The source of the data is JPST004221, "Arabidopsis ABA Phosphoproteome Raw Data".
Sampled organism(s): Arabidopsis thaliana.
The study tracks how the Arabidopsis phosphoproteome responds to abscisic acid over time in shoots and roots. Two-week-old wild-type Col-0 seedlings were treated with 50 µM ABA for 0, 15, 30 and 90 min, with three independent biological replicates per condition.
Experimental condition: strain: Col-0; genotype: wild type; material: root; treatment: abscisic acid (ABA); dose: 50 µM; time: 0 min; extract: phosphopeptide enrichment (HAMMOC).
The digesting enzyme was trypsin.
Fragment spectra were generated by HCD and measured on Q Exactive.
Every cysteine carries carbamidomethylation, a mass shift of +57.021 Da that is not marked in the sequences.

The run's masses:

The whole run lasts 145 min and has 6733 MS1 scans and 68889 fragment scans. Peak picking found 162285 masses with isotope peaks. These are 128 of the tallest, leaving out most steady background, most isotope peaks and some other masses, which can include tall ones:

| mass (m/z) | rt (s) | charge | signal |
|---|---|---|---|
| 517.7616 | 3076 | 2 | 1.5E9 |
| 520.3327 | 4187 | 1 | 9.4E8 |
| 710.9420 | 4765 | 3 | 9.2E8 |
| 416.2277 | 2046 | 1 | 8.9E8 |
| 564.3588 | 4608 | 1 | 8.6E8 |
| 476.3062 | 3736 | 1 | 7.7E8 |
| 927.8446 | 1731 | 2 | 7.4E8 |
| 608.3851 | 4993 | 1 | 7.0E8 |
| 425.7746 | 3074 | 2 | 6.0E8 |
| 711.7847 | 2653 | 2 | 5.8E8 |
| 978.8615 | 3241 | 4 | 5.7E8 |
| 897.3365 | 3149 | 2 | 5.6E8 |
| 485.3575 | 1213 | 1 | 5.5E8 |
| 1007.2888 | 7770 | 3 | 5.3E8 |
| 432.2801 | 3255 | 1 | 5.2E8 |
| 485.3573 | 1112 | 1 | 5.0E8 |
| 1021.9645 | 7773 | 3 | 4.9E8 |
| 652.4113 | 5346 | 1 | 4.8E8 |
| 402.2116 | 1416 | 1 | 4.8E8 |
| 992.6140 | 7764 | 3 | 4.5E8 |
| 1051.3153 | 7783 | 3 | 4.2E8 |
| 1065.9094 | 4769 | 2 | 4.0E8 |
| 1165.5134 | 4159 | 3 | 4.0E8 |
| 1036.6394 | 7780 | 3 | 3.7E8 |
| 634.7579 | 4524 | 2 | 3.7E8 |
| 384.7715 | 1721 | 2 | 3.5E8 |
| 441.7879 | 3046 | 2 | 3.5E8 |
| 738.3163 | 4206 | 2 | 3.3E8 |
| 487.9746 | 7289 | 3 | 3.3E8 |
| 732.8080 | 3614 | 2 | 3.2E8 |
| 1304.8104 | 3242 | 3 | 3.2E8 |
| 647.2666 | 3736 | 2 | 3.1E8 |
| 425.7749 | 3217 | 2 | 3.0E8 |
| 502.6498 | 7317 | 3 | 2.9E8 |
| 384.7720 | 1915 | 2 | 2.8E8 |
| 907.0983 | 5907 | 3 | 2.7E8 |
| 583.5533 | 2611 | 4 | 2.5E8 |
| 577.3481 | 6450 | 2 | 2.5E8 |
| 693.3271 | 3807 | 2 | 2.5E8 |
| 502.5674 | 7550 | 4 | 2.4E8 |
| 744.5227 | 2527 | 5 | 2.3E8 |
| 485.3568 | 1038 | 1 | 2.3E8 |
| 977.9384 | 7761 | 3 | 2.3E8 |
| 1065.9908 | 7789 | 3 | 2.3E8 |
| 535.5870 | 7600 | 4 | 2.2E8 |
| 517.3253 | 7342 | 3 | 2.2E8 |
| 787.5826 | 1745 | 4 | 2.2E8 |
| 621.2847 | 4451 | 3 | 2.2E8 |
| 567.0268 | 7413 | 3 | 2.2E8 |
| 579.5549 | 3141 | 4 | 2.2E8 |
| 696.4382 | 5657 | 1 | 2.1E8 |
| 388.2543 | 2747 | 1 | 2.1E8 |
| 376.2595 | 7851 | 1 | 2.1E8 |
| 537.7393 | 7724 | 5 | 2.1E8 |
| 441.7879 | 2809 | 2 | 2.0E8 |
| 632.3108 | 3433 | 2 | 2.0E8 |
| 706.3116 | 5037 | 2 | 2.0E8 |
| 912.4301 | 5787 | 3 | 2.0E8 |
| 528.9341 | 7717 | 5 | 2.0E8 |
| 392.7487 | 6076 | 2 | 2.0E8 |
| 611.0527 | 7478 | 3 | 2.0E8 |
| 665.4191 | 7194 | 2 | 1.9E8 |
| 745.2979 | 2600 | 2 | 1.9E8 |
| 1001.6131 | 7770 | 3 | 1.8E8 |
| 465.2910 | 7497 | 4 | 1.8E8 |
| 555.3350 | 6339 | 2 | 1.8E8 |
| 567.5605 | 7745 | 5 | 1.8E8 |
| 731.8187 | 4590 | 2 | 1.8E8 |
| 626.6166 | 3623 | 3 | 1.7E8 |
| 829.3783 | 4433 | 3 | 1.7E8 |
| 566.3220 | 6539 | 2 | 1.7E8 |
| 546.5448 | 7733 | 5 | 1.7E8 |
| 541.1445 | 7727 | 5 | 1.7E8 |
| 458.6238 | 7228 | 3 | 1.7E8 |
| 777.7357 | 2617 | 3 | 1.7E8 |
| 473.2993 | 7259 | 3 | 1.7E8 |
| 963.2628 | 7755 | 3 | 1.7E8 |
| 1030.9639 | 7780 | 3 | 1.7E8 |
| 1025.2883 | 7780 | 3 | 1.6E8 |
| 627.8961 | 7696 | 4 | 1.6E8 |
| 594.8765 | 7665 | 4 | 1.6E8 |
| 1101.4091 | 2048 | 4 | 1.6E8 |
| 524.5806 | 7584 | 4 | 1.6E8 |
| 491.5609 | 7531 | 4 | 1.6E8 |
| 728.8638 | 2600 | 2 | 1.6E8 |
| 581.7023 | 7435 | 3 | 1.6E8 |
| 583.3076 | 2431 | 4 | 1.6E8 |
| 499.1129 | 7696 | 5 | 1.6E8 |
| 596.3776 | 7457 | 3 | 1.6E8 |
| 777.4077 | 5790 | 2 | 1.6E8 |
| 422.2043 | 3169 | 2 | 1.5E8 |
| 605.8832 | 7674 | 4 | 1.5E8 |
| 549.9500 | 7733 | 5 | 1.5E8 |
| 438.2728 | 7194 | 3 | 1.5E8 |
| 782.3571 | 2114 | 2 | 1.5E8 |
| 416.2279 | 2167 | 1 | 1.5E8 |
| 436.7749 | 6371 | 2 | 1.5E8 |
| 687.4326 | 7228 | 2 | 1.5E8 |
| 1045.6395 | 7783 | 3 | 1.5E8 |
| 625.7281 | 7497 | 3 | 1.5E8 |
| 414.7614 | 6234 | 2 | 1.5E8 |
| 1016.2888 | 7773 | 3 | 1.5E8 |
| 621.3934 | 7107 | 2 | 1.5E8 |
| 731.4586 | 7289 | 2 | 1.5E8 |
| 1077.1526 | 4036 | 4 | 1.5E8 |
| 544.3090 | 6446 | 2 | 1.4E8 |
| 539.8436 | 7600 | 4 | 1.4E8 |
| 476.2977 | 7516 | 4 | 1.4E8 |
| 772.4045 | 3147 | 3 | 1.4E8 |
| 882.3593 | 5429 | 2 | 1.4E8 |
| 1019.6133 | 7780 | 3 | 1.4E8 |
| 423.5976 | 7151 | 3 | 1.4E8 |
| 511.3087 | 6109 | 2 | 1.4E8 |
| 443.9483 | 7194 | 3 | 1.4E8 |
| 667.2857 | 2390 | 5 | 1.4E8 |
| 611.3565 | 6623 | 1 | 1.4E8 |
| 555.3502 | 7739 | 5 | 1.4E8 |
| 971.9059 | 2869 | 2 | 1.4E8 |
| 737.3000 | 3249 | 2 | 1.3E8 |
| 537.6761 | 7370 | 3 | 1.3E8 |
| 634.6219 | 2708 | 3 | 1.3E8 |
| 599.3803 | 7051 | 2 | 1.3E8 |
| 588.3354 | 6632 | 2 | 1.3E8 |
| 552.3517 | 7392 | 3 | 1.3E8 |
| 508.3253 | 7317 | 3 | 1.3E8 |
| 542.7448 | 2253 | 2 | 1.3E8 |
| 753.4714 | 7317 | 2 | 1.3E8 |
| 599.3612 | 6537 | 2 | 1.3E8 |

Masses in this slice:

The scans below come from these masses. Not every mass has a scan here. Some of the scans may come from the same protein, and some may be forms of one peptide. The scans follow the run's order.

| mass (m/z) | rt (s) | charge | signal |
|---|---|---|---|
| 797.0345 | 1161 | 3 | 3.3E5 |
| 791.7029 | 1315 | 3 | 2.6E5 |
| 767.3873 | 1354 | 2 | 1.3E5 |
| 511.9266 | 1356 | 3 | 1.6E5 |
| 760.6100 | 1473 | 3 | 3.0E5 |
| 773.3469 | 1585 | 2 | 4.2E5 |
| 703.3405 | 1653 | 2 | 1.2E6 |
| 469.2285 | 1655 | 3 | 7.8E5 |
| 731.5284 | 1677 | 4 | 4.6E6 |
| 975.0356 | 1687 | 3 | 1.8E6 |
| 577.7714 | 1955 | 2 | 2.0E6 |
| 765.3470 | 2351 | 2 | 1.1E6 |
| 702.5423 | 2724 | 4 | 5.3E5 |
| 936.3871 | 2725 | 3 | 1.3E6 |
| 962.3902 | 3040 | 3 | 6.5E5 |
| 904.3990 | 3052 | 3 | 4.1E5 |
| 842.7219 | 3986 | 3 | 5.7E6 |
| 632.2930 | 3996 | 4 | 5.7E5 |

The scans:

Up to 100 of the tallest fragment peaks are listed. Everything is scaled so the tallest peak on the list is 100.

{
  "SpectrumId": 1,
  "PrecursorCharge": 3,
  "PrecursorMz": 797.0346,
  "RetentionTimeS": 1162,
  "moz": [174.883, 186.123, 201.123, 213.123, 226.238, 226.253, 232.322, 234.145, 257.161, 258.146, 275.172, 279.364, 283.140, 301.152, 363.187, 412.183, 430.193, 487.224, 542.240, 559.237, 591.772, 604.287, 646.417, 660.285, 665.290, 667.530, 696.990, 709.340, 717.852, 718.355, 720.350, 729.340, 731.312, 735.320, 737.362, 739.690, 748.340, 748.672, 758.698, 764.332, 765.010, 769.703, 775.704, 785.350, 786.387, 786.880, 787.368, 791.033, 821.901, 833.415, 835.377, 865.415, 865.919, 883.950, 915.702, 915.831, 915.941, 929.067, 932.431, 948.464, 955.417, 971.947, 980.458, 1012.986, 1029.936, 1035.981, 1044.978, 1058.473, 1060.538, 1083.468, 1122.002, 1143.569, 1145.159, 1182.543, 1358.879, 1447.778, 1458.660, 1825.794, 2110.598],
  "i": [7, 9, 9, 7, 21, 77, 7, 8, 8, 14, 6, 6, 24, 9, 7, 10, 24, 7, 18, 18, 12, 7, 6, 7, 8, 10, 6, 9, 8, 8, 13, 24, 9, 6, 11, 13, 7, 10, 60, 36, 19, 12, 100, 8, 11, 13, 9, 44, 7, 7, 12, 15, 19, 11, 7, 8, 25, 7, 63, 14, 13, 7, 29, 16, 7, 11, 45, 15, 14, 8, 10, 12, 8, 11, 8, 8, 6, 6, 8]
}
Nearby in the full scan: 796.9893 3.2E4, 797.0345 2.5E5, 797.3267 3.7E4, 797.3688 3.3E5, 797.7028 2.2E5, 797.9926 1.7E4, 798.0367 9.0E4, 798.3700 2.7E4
Fragment annotation:
275.17 → y2 +QK
720.35 → y6
835.38 → y7 +D
932.43 → y8 +P
1060.54 → y9 +K
604.29 → y10++ +M(+15.99)
717.85 → y12++ +QV
786.39 → y13++ +H
821.90 → y14++ +A
865.42 → y15++ +S
915.94 → y16++ +T
980.46 → y17++ +E
1044.98 → y18++ +E
696.99 → y18+++
739.69 → y19+++ +K
758.70 → y20+++ +G
301.15 → b3 +DGK
430.19 → b4 +E
559.24 → b5 +E
660.29 → b6 +T
955.42 → b9 +SAH
1083.47 → b10 +Q
542.24 → b10++
1182.54 → b11 +V
591.77 → b11++
665.29 → b12++ +M(+15.99)
729.34 → b13++ +K
1122.00 → b20++
257.16 → y2-H2O
258.15 → y2-NH3
1143.57 → y10-CH4SO
709.34 → y12-NH3++
833.42 → y15-CH4SO++
948.46 → y17-CH4SO++
971.95 → y17-NH3++
1012.99 → y18-CH4SO++
1035.98 → y18-H2O++
283.14 → b3-H2O
412.18 → b4-H2O
775.70 → precursor-CH4SO+++
791.03 → precursor-H2O+++
186.12 → internal GK
718.36 → y12++ isotope
865.92 → y15++ isotope
Plausible peptides: {"DGKEETSAHQVM(+15.99)KPDESTQQK": 0.99}

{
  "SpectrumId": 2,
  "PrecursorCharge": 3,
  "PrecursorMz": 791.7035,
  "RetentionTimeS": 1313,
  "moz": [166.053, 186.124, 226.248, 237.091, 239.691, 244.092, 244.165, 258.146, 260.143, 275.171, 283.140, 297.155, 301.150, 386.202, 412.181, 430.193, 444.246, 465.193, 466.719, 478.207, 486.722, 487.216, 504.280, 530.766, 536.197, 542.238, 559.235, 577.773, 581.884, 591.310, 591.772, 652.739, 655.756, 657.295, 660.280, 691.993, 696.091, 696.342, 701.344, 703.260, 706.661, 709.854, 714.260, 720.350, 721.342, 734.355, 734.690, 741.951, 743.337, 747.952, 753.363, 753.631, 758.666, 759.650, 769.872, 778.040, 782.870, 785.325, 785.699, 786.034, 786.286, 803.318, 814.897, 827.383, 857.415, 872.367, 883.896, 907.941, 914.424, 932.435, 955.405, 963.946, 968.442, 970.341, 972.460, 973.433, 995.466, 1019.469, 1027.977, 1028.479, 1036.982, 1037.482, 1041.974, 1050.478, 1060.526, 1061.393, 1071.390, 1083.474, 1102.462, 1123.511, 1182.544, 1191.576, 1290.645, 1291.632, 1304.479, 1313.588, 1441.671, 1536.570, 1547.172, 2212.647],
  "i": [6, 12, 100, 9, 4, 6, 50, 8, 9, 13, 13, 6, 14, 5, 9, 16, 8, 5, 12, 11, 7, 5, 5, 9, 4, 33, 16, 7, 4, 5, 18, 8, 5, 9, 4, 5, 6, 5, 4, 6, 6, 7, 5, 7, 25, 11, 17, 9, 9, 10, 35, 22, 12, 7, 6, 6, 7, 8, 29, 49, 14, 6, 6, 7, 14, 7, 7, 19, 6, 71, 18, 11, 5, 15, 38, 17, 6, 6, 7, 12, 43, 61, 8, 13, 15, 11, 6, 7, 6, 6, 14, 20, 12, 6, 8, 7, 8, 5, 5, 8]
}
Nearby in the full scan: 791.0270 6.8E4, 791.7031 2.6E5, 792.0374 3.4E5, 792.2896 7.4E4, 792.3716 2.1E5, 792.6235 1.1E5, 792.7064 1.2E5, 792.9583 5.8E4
Relative to scan 1, the neutral mass is about 15.99 Da lighter. Recurring here: scan 1's b10, b10++, b11, b11++, y2, y6, y8 and y9. Shifted by that mass, divided by the ion's charge: scan 1's b12++ to 657.30, b13++ to 721.34, y12++ to 709.85, y15++ to 857.42, y16++ to 907.94.
Fragment annotation:
275.17 → y2 +QK
504.28 → y4 +TQ
591.31 → y5 +S
720.35 → y6 +E
932.44 → y8 +PD
466.72 → y8++
1060.53 → y9 +K
530.77 → y9++
1191.58 → y10 +M
1290.65 → y11 +V
709.85 → y12++ +Q
857.42 → y15++ +SAH
907.94 → y16++ +T
972.46 → y17++ +E
1036.98 → y18++ +E
734.36 → y19+++ +K
753.36 → y20+++ +G
301.15 → b3 +DGK
430.19 → b4 +E
559.24 → b5 +E
660.28 → b6 +T
955.41 → b9 +SAH
478.21 → b9++
1083.47 → b10 +Q
542.24 → b10++
1182.54 → b11 +V
591.77 → b11++
1313.59 → b12 +M
657.30 → b12++
1441.67 → b13 +K
721.34 → b13++
769.87 → b14++ +P
827.38 → b15++ +D
258.15 → y2-NH3
386.20 → y3-NH3
914.42 → y8-H2O
701.34 → y12-NH3++
963.95 → y17-NH3++
1027.98 → y18-H2O++
1028.48 → y18-NH3++
283.14 → b3-H2O
412.18 → b4-H2O
785.70 → precursor-H2O+++
786.03 → precursor-NH3+++
186.12 → internal GK
260.14 → internal MK
734.69 → y19+++ isotope
1037.48 → y18++ isotope
Plausible peptides: {"DGKEETSAHQVMKPDESTQQK": 0.99}

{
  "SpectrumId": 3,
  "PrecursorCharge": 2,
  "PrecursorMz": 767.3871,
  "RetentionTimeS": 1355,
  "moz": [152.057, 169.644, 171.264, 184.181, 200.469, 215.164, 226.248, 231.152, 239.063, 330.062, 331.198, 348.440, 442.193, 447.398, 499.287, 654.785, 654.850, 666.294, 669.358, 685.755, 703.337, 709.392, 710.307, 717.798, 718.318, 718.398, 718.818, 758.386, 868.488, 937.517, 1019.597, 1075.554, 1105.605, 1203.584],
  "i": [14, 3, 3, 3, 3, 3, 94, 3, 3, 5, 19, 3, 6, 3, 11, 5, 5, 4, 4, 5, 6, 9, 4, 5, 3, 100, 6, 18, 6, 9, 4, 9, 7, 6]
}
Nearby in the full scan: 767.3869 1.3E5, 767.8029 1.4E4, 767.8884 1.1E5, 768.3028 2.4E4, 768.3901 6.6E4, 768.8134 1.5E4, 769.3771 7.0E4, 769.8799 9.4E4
Fragment annotation:
331.20 → y3 +PSK
499.29 → y5 +PA
666.29 → y6 +S(+79.97)
1075.55 → y10
703.34 → y13++ +SEN
669.36 → b6
868.49 → b8 +KA
1203.58 → b11 +S(+79.97)PA
442.19 → b4-NH3
937.52 → b9-H3PO4
1105.61 → b11-H3PO4
718.40 → precursor-H3PO4++
758.39 → precursor-H2O++
Plausible peptides: {"KSENPIKAS(+79.97)PAPSK": 0.90}

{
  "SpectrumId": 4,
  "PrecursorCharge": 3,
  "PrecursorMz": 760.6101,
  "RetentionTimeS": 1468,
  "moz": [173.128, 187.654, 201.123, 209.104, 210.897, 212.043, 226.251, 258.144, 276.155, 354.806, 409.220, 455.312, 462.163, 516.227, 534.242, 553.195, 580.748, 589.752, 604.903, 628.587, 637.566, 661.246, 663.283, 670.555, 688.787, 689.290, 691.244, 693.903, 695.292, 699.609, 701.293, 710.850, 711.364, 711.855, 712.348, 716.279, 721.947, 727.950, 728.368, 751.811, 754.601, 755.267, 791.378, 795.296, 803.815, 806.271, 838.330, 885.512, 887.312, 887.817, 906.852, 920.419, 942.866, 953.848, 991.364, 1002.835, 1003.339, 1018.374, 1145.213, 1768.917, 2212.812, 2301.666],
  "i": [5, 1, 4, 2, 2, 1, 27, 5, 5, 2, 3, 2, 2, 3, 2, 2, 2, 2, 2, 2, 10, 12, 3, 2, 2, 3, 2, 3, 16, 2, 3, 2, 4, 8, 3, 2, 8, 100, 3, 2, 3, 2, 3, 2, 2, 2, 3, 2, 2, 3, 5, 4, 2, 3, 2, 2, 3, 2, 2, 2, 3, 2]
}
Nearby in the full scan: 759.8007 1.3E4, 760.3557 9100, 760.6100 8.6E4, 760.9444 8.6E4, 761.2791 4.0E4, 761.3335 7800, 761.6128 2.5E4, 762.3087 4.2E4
Fragment annotation:
276.16 → y2 +EK
534.24 → y4 +EE
663.28 → y5 +E
791.38 → y6 +K
920.42 → y7 +E
589.75 → y9++ +EE
795.30 → y12++ +DES(+79.97)
693.90 → y16+++
201.12 → b2 +SL
409.22 → b4 +AH
691.24 → b6 +S(+79.97)D
806.27 → b7 +D
1002.84 → b16++
258.14 → y2-H2O
516.23 → y4-H2O
580.75 → y9-H2O++
688.79 → y11-H3PO4++
803.82 → y13-H3PO4++
887.31 → y14-H3PO4++
991.36 → y16-H3PO4++
953.85 → b16-H3PO4++
1018.37 → b17-H3PO4++
173.13 → a2
727.95 → precursor-H3PO4+++
754.60 → precursor-H2O+++
209.10 → internal AH
689.29 → y11-H3PO4++ isotope
887.82 → y14-H3PO4++ isotope
1003.34 → b16++ isotope
Plausible peptides: {"SLAHS(+79.97)DDES(+79.97)EEEKEEEEK": 0.99}

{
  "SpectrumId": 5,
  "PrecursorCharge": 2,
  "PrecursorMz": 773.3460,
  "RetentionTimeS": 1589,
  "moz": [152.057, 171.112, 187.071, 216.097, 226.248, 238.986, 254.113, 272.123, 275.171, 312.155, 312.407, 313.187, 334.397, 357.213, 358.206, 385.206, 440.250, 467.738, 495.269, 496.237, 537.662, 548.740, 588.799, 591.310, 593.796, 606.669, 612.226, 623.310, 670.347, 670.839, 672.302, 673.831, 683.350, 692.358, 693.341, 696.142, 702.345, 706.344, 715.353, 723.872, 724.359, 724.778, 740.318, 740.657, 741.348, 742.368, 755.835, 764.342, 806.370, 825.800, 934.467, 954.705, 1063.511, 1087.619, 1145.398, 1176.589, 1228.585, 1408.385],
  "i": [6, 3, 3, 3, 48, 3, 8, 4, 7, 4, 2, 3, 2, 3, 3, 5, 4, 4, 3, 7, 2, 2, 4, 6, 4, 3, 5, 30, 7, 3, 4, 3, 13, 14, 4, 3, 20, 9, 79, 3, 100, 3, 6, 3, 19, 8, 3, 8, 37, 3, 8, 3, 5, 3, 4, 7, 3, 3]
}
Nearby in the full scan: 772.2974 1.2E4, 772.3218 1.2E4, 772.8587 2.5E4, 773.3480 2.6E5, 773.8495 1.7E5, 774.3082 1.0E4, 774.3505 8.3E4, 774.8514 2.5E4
Fragment annotation:
275.17 → y3 +AGK
806.37 → y8
934.47 → y9 +K
467.74 → y9++
1063.51 → y10 +E
1176.59 → y11 +L
588.80 → y11++
672.30 → y12++ +S(+79.97)
612.23 → b5
740.32 → b6 +K
358.21 → y4-CH4SO
742.37 → y8-CH4SO
623.31 → y12-H3PO4++
673.83 → y13-H3PO4++
272.12 → b3-H3PO4
385.21 → b4-H3PO4
724.36 → precursor-H3PO4++
741.35 → precursor-CH4SO++
764.34 → precursor-H2O++
313.19 → internal KPS
Plausible peptides: {"TTS(+79.97)LEKPSEAM(+15.99)AGK": 0.99}

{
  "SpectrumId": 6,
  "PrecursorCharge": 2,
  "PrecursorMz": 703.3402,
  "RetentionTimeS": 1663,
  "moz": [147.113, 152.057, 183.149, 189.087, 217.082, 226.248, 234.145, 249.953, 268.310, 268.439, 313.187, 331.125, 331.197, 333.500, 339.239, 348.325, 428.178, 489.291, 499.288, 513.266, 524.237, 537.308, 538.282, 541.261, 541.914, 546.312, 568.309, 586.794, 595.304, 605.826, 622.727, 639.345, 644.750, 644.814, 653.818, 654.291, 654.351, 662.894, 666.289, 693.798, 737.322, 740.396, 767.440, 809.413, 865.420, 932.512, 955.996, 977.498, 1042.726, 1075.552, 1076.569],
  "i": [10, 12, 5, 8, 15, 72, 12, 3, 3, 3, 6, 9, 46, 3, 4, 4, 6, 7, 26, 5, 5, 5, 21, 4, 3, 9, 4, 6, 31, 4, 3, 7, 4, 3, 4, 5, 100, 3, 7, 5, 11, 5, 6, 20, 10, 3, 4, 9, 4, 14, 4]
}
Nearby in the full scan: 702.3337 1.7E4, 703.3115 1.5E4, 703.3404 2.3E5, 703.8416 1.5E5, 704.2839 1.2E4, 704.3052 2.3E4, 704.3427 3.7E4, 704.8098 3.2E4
Compared with scan 3, the neutral mass is about 128.09 Da lighter. Recurring here: that scan's y3, y5, y6 and y10. Shifted by that mass: scan 3's b6 to 541.26 (b5 here), b8 to 740.40 (b7 here).
Fragment annotation:
147.11 → y1 +K
234.15 → y2 +S
331.20 → y3 +P
499.29 → y5 +PA
666.29 → y6 +S(+79.97)
737.32 → y7 +A
865.42 → y8 +K
1075.55 → y10 +PI
538.28 → y10++
595.30 → y11++ +N
217.08 → b2 +SE
331.13 → b3 +N
428.18 → b4 +P
541.26 → b5 +I
740.40 → b7 +KA
313.19 → y3-H2O
568.31 → y6-H3PO4
639.35 → y7-H3PO4
767.44 → y8-H3PO4
489.29 → y10-H3PO4++
546.31 → y11-H3PO4++
586.79 → y11-NH3++
524.24 → b5-NH3
809.41 → b8-H3PO4
977.50 → b10-H3PO4
189.09 → a2
513.27 → a5
654.35 → precursor-H3PO4++
339.24 → internal PIK
Plausible peptides: {"SENPIKAS(+79.97)PAPSK": 0.99}

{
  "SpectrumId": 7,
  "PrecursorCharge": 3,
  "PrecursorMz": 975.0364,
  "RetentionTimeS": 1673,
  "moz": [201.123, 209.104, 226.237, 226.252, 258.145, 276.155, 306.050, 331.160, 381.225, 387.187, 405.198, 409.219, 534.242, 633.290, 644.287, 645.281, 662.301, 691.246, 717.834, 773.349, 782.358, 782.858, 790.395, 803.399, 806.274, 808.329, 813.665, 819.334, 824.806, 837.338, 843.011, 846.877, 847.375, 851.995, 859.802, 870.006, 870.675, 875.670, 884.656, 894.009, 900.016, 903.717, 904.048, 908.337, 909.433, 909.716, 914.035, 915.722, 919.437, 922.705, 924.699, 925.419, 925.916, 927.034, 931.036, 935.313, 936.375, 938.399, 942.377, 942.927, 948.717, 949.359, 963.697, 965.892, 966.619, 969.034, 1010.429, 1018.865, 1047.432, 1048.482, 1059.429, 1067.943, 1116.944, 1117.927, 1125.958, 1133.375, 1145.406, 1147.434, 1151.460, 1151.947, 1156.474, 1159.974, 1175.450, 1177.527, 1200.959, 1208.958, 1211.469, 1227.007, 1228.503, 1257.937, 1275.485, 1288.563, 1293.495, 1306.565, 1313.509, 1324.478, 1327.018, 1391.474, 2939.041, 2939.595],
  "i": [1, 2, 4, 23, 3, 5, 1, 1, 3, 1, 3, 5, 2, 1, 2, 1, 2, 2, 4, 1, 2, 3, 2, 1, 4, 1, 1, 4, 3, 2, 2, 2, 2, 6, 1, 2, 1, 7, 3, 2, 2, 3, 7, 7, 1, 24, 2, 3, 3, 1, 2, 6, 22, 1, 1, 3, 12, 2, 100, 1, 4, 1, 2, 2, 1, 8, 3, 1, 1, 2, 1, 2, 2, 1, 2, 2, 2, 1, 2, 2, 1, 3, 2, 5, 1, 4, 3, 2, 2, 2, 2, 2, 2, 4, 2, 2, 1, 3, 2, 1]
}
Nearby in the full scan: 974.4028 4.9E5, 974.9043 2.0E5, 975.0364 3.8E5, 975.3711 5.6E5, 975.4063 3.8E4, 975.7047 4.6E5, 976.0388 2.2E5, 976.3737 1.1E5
Compared with scan 4, the neutral mass is about 643.28 Da heavier. Recurring here: scan 4's b2, b4, b6, b7, y2 and y4. Moved by the same mass, divided by the ion's charge: that scan's b16++ to 1324.48 (b21++ here), y5 to 1306.57 (y10 here), y16+++ to 908.34 (y21+++ here).
Fragment annotation:
276.16 → y2 +EK
405.20 → y3 +E
534.24 → y4 +E
662.30 → y5 +Q
790.40 → y6 +K
919.44 → y7 +E
1048.48 → y8 +E
1177.53 → y9 +E
1306.57 → y10 +E
717.83 → y11++ +K
782.36 → y12++ +E
846.88 → y13++ +E
1059.43 → y16++ +ES(+79.97)E
1257.94 → y19++ +S(+79.97)DD
884.66 → y20+++ +H
908.34 → y21+++ +A
201.12 → b2 +SL
409.22 → b4 +AH
691.25 → b6 +S(+79.97)D
806.27 → b7 +D
935.31 → b8 +E
1324.48 → b21++
258.15 → y2-H2O
387.19 → y3-H2O
644.29 → y5-H2O
1288.56 → y10-H2O
773.35 → y12-H2O++
1010.43 → y16-H3PO4++
1067.94 → y17-H3PO4++
1208.96 → y19-H3PO4++
837.34 → b8-H3PO4
1133.38 → b10-H3PO4
1391.47 → b12-H3PO4
824.81 → b14-H3PO4++
1275.49 → b21-H3PO4++
381.23 → a4
942.38 → precursor-H3PO4+++
969.03 → precursor-H2O+++
209.10 → internal AH
782.86 → y12++ isotope
847.38 → y13++ isotope
Plausible peptides: {"SLAHS(+79.97)DDES(+79.97)EEEKEEEEKQEEEK": 0.99}

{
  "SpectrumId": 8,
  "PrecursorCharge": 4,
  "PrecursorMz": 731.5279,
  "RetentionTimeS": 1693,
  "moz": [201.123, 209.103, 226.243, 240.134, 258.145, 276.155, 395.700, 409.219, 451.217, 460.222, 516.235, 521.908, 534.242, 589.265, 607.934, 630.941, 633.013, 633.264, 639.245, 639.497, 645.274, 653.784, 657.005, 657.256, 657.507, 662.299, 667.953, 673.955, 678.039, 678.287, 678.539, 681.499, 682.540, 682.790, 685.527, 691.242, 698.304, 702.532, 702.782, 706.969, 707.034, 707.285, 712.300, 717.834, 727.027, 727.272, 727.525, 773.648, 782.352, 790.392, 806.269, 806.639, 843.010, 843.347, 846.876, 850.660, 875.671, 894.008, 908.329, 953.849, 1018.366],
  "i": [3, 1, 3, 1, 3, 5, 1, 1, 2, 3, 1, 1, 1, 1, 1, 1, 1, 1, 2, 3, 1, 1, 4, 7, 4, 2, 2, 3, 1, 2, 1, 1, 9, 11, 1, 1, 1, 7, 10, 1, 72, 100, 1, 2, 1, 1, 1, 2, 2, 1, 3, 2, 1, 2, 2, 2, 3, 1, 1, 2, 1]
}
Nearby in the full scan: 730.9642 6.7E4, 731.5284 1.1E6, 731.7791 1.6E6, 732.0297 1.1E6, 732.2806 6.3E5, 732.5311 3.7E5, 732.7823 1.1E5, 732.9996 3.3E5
Same neutral mass as scan 7, in a different charge state and at about the same time. Shared peaks include scan 7's y2, y4, y5, y6, y11++, y12++, y13++ and y21+++.
Fragment annotation:
276.16 → y2 +EK
534.24 → y4 +EE
662.30 → y5 +Q
790.39 → y6 +K
395.70 → y6++
460.22 → y7++ +E
589.27 → y9++ +EE
653.78 → y10++ +E
717.83 → y11++ +K
782.35 → y12++ +E
521.91 → y12+++
846.88 → y13++ +E
607.93 → y14+++ +E
908.33 → y21+++
681.50 → y21++++
201.12 → b2 +SL
409.22 → b4 +AH
691.24 → b6 +S(+79.97)D
806.27 → b7 +D
258.15 → y2-H2O
516.24 → y4-H2O
645.27 → y5-NH3
451.22 → y7-H2O++
953.85 → b16-H3PO4++
1018.37 → b17-H3PO4++
707.03 → precursor-H3PO4++++
727.03 → precursor-H2O++++
727.27 → precursor-NH3++++
707.29 → precursor-H3PO4++++ isotope
727.53 → precursor-NH3++++ isotope
Plausible peptides: {"SLAHS(+79.97)DDES(+79.97)EEEKEEEEKQEEEK": 0.95}

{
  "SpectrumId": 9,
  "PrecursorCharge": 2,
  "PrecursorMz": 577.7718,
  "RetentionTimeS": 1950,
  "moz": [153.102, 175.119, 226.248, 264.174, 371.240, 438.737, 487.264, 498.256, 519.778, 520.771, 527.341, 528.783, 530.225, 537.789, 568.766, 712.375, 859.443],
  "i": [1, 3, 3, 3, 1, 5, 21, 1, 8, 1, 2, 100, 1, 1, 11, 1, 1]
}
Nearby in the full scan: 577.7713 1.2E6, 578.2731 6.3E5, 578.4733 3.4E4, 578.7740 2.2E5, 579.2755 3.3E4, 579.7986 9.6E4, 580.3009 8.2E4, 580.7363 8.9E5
Fragment annotation:
175.12 → y1 +R
371.24 → y3 +PV
527.34 → y4 +R
264.17 → y4++
438.74 → y7++ +FSD
487.26 → y8++ +P
712.38 → y6-NH3
859.44 → y7-NH3
530.23 → b5-H3PO4
528.78 → precursor-H3PO4++
568.77 → precursor-H2O++
Plausible peptides: {"T(+79.97)PFSDRPVR": 0.99}

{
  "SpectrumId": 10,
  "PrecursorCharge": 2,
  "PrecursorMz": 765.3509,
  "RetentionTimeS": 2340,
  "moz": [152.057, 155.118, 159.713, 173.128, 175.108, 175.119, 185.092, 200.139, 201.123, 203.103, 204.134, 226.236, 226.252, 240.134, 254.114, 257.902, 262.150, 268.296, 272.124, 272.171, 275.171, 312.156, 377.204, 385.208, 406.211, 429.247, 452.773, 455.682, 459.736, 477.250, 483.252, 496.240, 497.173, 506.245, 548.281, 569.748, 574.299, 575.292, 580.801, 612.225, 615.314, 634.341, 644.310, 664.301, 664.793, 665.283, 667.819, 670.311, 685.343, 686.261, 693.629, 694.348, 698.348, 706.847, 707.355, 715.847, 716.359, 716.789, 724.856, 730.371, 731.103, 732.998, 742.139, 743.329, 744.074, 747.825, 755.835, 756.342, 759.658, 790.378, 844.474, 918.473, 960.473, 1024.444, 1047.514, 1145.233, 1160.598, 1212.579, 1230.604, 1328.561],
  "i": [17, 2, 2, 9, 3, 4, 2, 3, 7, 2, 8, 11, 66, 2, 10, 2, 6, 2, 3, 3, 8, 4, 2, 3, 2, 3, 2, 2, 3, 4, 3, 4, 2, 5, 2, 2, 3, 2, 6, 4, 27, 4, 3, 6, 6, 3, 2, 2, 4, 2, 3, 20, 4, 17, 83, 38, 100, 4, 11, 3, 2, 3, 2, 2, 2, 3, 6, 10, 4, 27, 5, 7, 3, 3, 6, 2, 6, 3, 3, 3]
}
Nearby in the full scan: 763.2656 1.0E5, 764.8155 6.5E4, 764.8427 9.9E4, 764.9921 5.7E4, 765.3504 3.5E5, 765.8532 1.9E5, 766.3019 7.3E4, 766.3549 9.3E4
Relative to scan 5, this peptide measures about 15.99 Da lighter. The peaks in common include that scan's b5 and y3. Moved by the same mass, divided by the ion's charge: scan 5's y8 to 790.38, y9 to 918.47, y9++ to 459.74, y10 to 1047.51, y11 to 1160.60.
Fragment annotation:
204.13 → y2 +GK
275.17 → y3 +A
406.21 → y4 +M
477.25 → y5 +A
790.38 → y8 +PSE
918.47 → y9 +K
459.74 → y9++
1047.51 → y10 +E
1160.60 → y11 +L
580.80 → y11++
664.30 → y12++ +S(+79.97)
203.10 → b2 +TT
612.23 → b5 +S(+79.97)LE
615.31 → y12-H3PO4++
185.09 → b2-H2O
272.12 → b3-H3PO4
385.21 → b4-H3PO4
175.11 → a2
716.36 → precursor-H3PO4++
756.34 → precursor-H2O++
Plausible peptides: {"TTS(+79.97)LEKPSEAMAGK": 0.99}

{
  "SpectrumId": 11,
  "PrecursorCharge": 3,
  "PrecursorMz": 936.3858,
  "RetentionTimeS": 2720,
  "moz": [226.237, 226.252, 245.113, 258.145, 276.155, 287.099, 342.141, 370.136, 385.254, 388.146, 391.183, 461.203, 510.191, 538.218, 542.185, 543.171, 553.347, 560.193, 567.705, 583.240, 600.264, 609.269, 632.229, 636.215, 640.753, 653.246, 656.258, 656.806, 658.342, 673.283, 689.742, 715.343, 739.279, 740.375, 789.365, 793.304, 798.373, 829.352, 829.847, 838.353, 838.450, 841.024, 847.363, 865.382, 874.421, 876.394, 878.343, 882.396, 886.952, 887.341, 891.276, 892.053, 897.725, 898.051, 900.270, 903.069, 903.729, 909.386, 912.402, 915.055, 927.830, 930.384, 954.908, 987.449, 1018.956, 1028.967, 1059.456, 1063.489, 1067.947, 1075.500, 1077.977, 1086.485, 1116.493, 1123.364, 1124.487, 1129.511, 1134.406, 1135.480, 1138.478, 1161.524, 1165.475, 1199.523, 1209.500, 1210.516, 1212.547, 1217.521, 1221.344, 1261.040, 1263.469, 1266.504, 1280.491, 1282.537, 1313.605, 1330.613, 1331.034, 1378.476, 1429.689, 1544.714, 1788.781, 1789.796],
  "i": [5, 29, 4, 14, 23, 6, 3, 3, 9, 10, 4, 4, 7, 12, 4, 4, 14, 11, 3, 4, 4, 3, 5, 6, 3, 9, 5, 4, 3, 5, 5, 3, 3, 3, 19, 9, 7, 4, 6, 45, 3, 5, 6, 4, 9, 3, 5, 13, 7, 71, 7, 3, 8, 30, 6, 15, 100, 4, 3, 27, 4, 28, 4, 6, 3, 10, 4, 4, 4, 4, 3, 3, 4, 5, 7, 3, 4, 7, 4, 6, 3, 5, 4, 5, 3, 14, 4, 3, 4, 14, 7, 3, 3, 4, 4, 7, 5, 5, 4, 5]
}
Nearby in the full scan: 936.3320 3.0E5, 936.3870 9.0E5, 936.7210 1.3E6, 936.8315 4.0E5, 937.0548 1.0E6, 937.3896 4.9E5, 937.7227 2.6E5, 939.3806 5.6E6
Fragment annotation:
276.16 → y2 +EK
391.18 → y3 +D
538.22 → y4 +M(+15.99)
653.25 → y5 +D
891.28 → y7 +GT(+79.97)
510.19 → y8++ +K
1134.41 → y9 +D
567.71 → y9++
1263.47 → y10 +E
632.23 → y10++
1378.48 → y11 +D
689.74 → y11++
739.28 → y12++ +V
1067.95 → y18++
1124.49 → y19++ +I
1210.52 → y21++ +GD
1261.04 → y22++ +T
841.02 → y22+++
898.05 → y24+++ +GN
287.10 → b3 +DGN
388.15 → b4 +T
560.19 → b6 +GD
673.28 → b7 +I
1059.46 → b10 +KEE
1116.49 → b11 +G
1217.52 → b12 +T
609.27 → b12++
1330.61 → b13 +L
1429.69 → b14 +V
715.34 → b14++
1544.71 → b15 +D
1788.78 → b17 +ED
987.45 → b19++ +KG
1077.98 → b20++ +T(+79.97)
1135.48 → b21++ +D
1266.50 → b23++ +M(+15.99)D
1331.03 → b24++ +E
258.15 → y2-H2O
636.22 → y5-NH3
793.30 → y7-H3PO4
461.20 → y8-H3PO4++
1165.48 → y10-H3PO4
583.24 → y10-H3PO4++
1280.49 → y11-H3PO4
640.75 → y11-H3PO4++
954.91 → y17-H3PO4++
1018.96 → y18-H3PO4++
1075.50 → y19-H3PO4++
1161.52 → y21-H3PO4++
370.14 → b4-H2O
542.19 → b6-H2O
543.17 → b6-NH3
656.26 → b7-NH3
912.40 → b9-H2O
1199.52 → b12-H2O
600.26 → b12-H2O++
1313.61 → b13-NH3
656.81 → b13-H2O++
1028.97 → b20-H3PO4++
1086.49 → b21-H3PO4++
903.73 → precursor-H3PO4+++
915.06 → precursor-CH4SO+++
930.38 → precursor-H2O+++
1789.80 → b17 isotope
Plausible peptides: {"DGNTGDIKEEGTLVDEDKGT(+79.97)DM(+15.99)DEK": 0.99}

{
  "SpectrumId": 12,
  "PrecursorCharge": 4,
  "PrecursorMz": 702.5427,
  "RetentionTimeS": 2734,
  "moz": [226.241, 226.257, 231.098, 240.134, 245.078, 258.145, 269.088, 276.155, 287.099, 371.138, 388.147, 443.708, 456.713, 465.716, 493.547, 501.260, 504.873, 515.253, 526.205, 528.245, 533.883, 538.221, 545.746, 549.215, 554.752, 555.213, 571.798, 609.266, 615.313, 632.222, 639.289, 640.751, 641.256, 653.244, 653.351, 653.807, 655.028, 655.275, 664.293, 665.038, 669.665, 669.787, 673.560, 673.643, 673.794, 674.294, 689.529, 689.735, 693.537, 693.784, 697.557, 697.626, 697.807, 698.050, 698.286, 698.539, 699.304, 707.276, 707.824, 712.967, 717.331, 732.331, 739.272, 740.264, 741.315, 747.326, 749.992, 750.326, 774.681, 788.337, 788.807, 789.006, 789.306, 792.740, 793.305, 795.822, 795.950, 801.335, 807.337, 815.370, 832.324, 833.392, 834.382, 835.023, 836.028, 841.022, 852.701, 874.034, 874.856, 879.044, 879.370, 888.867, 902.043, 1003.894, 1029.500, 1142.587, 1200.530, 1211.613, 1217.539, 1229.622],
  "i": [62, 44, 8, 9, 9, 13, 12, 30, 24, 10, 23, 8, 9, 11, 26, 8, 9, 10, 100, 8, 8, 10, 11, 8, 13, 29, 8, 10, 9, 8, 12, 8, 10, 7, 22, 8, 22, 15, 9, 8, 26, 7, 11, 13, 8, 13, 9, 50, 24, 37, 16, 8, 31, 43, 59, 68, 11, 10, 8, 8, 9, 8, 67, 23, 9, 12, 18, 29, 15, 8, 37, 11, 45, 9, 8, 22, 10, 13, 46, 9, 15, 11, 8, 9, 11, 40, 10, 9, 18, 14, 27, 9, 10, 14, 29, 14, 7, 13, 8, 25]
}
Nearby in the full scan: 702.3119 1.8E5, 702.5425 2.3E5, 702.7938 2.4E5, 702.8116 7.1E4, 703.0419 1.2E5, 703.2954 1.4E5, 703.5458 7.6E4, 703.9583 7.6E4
The same neutral mass as scan 11, in a different charge state and at about the same time. Shared peaks include scan 11's b12++, y2, y4, y5, y10++, y11++, y12++ and y22+++.
Fragment annotation:
276.16 → y2 +EK
538.22 → y4 +M(+15.99)D
653.24 → y5 +D
632.22 → y10++
689.74 → y11++ +D
739.27 → y12++ +V
795.82 → y13++ +L
874.86 → y15++ +GT
1003.89 → y17++ +EE
749.99 → y19+++ +IK
788.34 → y20+++ +D
807.34 → y21+++ +G
841.02 → y22+++ +T
879.04 → y23+++ +N
287.10 → b3 +DGN
388.15 → b4 +T
465.72 → b9++
1217.54 → b12 +EGT
609.27 → b12++
258.15 → y2-H2O
793.31 → y7-H3PO4
640.75 → y11-H3PO4++
707.28 → y12-CH4SO++
269.09 → b3-H2O
655.28 → b7-H2O
456.71 → b9-H2O++
698.05 → precursor-H2O++++
698.29 → precursor-NH3++++
641.26 → y11-H3PO4++ isotope
698.54 → precursor-NH3++++ isotope
750.33 → y19+++ isotope
Plausible peptides: {"DGNTGDIKEEGTLVDEDKGT(+79.97)DM(+15.99)DEK": 0.99}

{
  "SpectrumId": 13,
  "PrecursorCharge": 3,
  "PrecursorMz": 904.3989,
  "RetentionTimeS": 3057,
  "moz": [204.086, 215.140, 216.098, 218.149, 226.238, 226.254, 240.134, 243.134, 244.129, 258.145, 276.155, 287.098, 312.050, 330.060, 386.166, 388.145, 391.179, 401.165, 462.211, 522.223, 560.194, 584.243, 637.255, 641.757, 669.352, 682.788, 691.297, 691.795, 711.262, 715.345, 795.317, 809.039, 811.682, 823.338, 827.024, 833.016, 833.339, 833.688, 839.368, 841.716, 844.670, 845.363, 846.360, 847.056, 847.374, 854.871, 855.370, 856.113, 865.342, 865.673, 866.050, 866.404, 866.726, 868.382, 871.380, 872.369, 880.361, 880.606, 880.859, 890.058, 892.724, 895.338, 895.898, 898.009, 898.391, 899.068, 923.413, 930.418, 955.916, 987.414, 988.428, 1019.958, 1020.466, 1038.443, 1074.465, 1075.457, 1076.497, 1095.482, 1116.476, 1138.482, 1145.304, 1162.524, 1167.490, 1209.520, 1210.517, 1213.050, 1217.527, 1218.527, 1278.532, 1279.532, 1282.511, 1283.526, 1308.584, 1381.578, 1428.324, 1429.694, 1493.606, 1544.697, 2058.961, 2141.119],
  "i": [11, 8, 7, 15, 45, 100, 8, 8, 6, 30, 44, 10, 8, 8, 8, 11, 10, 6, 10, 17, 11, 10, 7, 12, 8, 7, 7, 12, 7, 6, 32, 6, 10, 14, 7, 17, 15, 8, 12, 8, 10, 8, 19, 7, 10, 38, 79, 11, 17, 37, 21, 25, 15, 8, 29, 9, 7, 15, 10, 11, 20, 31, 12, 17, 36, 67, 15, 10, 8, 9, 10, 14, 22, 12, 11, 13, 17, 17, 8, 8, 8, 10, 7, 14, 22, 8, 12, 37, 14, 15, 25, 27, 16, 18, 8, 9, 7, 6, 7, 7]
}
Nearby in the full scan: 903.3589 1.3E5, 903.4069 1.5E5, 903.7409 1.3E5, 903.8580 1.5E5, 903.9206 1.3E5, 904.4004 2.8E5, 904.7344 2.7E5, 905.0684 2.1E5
Against scan 11, this peptide measures about 95.96 Da lighter. Shared peaks include scan 11's b6, b11, b12, b14, b14++, b15, y2 and y3. Shifted by that mass, divided by the ion's charge: scan 11's b23++ to 1218.53, y7 to 795.32, y8++ to 462.21, y9 to 1038.44, y10 to 1167.49.
Fragment annotation:
276.16 → y2 +EK
391.18 → y3 +D
522.22 → y4 +M
637.26 → y5 +D
795.32 → y7 +GT
923.41 → y8 +K
462.21 → y8++
1038.44 → y9 +D
1167.49 → y10 +E
584.24 → y10++
1282.51 → y11 +D
641.76 → y11++
1381.58 → y12 +V
691.30 → y12++
955.92 → y17++
1019.96 → y18++ +K
1076.50 → y19++ +I
1162.52 → y21++ +GD
1213.05 → y22++ +T
809.04 → y22+++
287.10 → b3 +DGN
388.15 → b4 +T
560.19 → b6 +GD
930.42 → b9 +IKE
1116.48 → b11 +EG
1217.53 → b12 +T
1429.69 → b14 +LV
715.35 → b14++
1544.70 → b15 +D
1095.48 → b21++
1218.53 → b23++ +MD
258.15 → y2-H2O
682.79 → y12-NH3++
1209.52 → b23-H2O++
898.39 → precursor-H2O+++
1020.47 → y18++ isotope
Plausible peptides: {"DGNTGDIKEEGTLVDEDKGTDMDEK": 0.99}

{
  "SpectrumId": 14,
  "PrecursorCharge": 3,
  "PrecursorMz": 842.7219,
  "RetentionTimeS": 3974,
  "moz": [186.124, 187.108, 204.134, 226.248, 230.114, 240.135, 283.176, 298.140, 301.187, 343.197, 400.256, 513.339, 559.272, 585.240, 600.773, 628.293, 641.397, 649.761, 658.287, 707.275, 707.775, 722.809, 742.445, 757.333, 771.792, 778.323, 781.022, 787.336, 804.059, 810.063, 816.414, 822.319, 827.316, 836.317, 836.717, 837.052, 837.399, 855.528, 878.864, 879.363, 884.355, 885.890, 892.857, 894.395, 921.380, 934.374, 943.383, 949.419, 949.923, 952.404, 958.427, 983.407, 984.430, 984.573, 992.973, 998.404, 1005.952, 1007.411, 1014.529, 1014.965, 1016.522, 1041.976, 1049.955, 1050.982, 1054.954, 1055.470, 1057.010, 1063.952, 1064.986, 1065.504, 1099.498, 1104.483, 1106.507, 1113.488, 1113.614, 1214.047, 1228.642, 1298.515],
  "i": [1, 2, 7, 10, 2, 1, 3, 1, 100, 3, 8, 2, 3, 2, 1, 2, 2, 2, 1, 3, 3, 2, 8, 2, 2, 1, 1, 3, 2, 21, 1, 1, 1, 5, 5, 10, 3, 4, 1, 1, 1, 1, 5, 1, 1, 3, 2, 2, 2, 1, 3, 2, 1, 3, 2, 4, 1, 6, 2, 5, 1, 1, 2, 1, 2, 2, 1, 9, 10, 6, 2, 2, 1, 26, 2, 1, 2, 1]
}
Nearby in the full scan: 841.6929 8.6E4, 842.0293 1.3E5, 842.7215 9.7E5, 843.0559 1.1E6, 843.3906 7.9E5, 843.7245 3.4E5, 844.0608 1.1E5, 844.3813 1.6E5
Fragment annotation:
204.13 → y2 +GK
301.19 → y3 +P
400.26 → y4 +V
513.34 → y5 +L
641.40 → y6 +Q
742.45 → y7 +T
855.53 → y8 +L
984.57 → y9 +E
1113.61 → y10 +E
1228.64 → y11 +D
1214.05 → y21++
187.11 → b2 +VS
559.27 → b5 +EKD
983.41 → b8 +S(+79.97)EK
585.24 → b10++ +GE
1298.52 → b11 +E
649.76 → b11++
707.28 → b12++ +D
771.79 → b13++ +E
836.32 → b14++ +E
892.86 → b15++ +L
943.38 → b16++ +T
1007.41 → b17++ +Q
1063.95 → b18++ +L
1113.49 → b19++ +V
186.12 → y2-H2O
283.18 → y3-H2O
992.97 → y18-H3PO4++
1057.01 → y19-H3PO4++
298.14 → b3-H2O
628.29 → b6-H3PO4
757.33 → b7-H3PO4
600.77 → b11-H3PO4++
658.29 → b12-H3PO4++
722.81 → b13-H3PO4++
787.34 → b14-H3PO4++
827.32 → b14-H2O++
894.40 → b16-H3PO4++
934.37 → b16-H2O++
958.43 → b17-H3PO4++
998.40 → b17-H2O++
1014.97 → b18-H3PO4++
1054.95 → b18-H2O++
1104.48 → b19-H2O++
810.06 → precursor-H3PO4+++
836.72 → precursor-H2O+++
837.05 → precursor-NH3+++
230.11 → internal TQ
343.20 → internal LTQ
707.78 → b12++ isotope
Plausible peptides: {"VSEKDS(+79.97)EKGEEDEELTQLVPGK": 0.99}

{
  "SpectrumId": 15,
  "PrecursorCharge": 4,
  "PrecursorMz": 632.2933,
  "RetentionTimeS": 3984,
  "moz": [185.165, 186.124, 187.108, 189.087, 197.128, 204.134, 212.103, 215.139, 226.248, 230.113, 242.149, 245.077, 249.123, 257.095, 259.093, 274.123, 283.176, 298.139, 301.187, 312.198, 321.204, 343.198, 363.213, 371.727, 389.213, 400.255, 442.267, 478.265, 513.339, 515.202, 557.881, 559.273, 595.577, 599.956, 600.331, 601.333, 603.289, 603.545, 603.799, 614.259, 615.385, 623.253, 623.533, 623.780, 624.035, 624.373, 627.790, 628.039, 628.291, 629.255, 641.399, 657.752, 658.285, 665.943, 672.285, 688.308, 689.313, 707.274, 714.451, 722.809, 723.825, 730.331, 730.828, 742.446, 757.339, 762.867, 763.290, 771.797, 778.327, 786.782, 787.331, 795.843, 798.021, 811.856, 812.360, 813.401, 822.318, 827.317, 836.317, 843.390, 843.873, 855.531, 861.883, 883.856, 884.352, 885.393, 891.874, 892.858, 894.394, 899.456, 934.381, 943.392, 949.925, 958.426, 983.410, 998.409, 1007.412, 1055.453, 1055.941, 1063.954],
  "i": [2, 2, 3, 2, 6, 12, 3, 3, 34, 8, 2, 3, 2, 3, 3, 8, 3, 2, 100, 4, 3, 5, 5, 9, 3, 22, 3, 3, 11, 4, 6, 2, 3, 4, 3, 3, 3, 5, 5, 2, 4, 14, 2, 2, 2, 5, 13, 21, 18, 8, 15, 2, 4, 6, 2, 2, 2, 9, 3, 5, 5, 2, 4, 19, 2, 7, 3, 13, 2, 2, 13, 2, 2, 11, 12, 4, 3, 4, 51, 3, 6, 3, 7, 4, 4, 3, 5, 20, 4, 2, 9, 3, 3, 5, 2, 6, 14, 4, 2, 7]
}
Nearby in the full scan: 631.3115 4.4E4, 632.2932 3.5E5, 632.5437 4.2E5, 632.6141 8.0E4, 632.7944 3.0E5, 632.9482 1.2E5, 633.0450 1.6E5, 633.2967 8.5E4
Same neutral mass as scan 14, at another charge and at about the same time. Shared peaks include that scan's b18++, y2, y3, y4, y5, y6, y7 and y8.
Fragment annotation:
204.13 → y2 +GK
301.19 → y3 +P
400.26 → y4 +V
513.34 → y5 +L
641.40 → y6 +Q
321.20 → y6++
742.45 → y7 +T
371.73 → y7++
855.53 → y8 +L
187.11 → b2 +VS
559.27 → b5 +EKD
983.41 → b8 +S(+79.97)EK
707.27 → b12++
771.80 → b13++ +E
836.32 → b14++ +E
557.88 → b14+++
892.86 → b15++ +L
595.58 → b15+++
943.39 → b16++ +T
629.26 → b16+++
1007.41 → b17++ +Q
1063.95 → b18++ +L
186.12 → y2-H2O
283.18 → y3-H2O
624.37 → y6-NH3
363.21 → y7-NH3++
298.14 → b3-H2O
628.29 → b6-H3PO4
757.34 → b7-H3PO4
658.29 → b12-H3PO4++
722.81 → b13-H3PO4++
763.29 → b13-NH3++
787.33 → b14-H3PO4++
827.32 → b14-H2O++
843.87 → b15-H3PO4++
883.86 → b15-H2O++
884.35 → b15-NH3++
894.39 → b16-H3PO4++
934.38 → b16-H2O++
958.43 → b17-H3PO4++
998.41 → b17-H2O++
627.79 → precursor-H2O++++
628.04 → precursor-NH3++++
197.13 → internal VP
212.10 → internal TQ-H2O
215.14 → internal LT
230.11 → internal TQ
242.15 → internal QL
245.08 → internal ED
259.09 → internal EE
343.20 → internal LTQ
442.27 → internal TQLV
Plausible peptides: {"VSEKDS(+79.97)EKGEEDEELTQLVPGK": 0.95}

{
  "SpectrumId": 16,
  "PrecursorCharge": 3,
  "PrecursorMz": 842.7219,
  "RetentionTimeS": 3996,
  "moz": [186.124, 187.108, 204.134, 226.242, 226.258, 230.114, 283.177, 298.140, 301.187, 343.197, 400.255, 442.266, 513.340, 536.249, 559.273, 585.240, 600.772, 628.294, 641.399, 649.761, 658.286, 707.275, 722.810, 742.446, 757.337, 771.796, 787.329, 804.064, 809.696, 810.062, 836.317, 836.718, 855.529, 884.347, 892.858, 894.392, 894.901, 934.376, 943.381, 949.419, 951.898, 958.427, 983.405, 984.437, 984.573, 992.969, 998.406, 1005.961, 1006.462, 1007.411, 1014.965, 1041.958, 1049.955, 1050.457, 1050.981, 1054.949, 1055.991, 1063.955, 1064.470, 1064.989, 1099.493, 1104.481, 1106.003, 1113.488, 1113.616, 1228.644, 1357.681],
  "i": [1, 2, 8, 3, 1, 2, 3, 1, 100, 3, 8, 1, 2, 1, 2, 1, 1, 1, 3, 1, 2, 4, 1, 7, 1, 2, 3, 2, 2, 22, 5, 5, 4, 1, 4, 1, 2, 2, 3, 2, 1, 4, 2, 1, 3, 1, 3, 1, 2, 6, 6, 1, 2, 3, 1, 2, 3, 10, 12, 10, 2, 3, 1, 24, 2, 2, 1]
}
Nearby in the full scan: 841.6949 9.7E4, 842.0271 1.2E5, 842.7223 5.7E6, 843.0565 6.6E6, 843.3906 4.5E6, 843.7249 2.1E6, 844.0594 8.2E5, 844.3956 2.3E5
Same precursor as scan 14 and at about the same time. Shared peaks include that scan's y4, y5, y6, y7, y8, y9, y10 and y11.
Fragment annotation:
204.13 → y2 +GK
301.19 → y3 +P
400.26 → y4 +V
513.34 → y5 +L
641.40 → y6 +Q
742.45 → y7 +T
855.53 → y8 +L
984.57 → y9 +E
1113.62 → y10 +E
1228.64 → y11 +D
1357.68 → y12 +E
984.44 → y17++
1041.96 → y18++ +D
1106.00 → y19++ +K
809.70 → y21+++ +SE
187.11 → b2 +VS
559.27 → b5 +EKD
983.41 → b8 +S(+79.97)EK
585.24 → b10++ +GE
649.76 → b11++ +E
707.28 → b12++ +D
771.80 → b13++ +E
836.32 → b14++ +E
892.86 → b15++ +L
943.38 → b16++ +T
1007.41 → b17++ +Q
1063.96 → b18++ +L
1113.49 → b19++ +V
186.12 → y2-H2O
283.18 → y3-H2O
992.97 → y18-H3PO4++
298.14 → b3-H2O
628.29 → b6-H3PO4
757.34 → b7-H3PO4
536.25 → b10-H3PO4++
600.77 → b11-H3PO4++
658.29 → b12-H3PO4++
722.81 → b13-H3PO4++
787.33 → b14-H3PO4++
884.35 → b15-NH3++
894.39 → b16-H3PO4++
934.38 → b16-H2O++
958.43 → b17-H3PO4++
998.41 → b17-H2O++
1014.97 → b18-H3PO4++
1054.95 → b18-H2O++
1104.48 → b19-H2O++
810.06 → precursor-H3PO4+++
836.72 → precursor-H2O+++
230.11 → internal TQ
343.20 → internal LTQ
442.27 → internal TQLV
894.90 → b16-H3PO4++ isotope
Plausible peptides: {"VSEKDS(+79.97)EKGEEDEELTQLVPGK": 0.99}

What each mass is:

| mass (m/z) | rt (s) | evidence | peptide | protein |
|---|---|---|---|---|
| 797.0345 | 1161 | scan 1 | DGKEETSAHQVM(+15.99)KPDESTQQK | LTA3 |
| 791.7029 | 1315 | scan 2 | DGKEETSAHQVMKPDESTQQK | LTA3 |
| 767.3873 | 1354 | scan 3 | KSENPIKAS(+79.97)PAPSK | DEK3 |
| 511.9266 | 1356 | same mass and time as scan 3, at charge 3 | KSENPIKAS(+79.97)PAPSK | DEK3 |
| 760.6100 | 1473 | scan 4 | SLAHS(+79.97)DDES(+79.97)EEEKEEEEK | DEK3 |
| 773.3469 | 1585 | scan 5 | TTS(+79.97)LEKPSEAM(+15.99)AGK | DEK3 |
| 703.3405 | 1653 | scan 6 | SENPIKAS(+79.97)PAPSK | DEK3 |
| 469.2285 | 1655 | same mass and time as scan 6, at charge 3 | SENPIKAS(+79.97)PAPSK | DEK3 |
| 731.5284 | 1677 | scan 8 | SLAHS(+79.97)DDES(+79.97)EEEKEEEEKQEEEK | DEK3 |
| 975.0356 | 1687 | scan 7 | SLAHS(+79.97)DDES(+79.97)EEEKEEEEKQEEEK | DEK3 |
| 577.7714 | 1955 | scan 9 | T(+79.97)PFSDRPVR | DEK3 |
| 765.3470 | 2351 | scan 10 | TTS(+79.97)LEKPSEAMAGK | DEK3 |
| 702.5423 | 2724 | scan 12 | DGNTGDIKEEGTLVDEDKGT(+79.97)DM(+15.99)DEK | DEK3 |
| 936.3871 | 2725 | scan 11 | DGNTGDIKEEGTLVDEDKGT(+79.97)DM(+15.99)DEK | DEK3 |
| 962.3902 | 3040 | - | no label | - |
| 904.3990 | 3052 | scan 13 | DGNTGDIKEEGTLVDEDKGTDMDEK | DEK3 |
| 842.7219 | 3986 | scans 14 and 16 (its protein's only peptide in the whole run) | VSEKDS(+79.97)EKGEEDEELTQLVPGK | GFT1 (rests on one peptide) |
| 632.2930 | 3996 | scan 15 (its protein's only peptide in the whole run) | VSEKDS(+79.97)EKGEEDEELTQLVPGK | GFT1 (rests on one peptide) |

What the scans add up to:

- Scans 3, 4, 5, 6, 7, 8, 9, 10, 11, 12 and 13: 7 peptides of DEK domain-containing chromatin-associated protein 3 (DEK3, Q9SUA1). These scans cover residues 16-29, 175-199, 313-321, 515-537 and 646-659 of its 763 residues.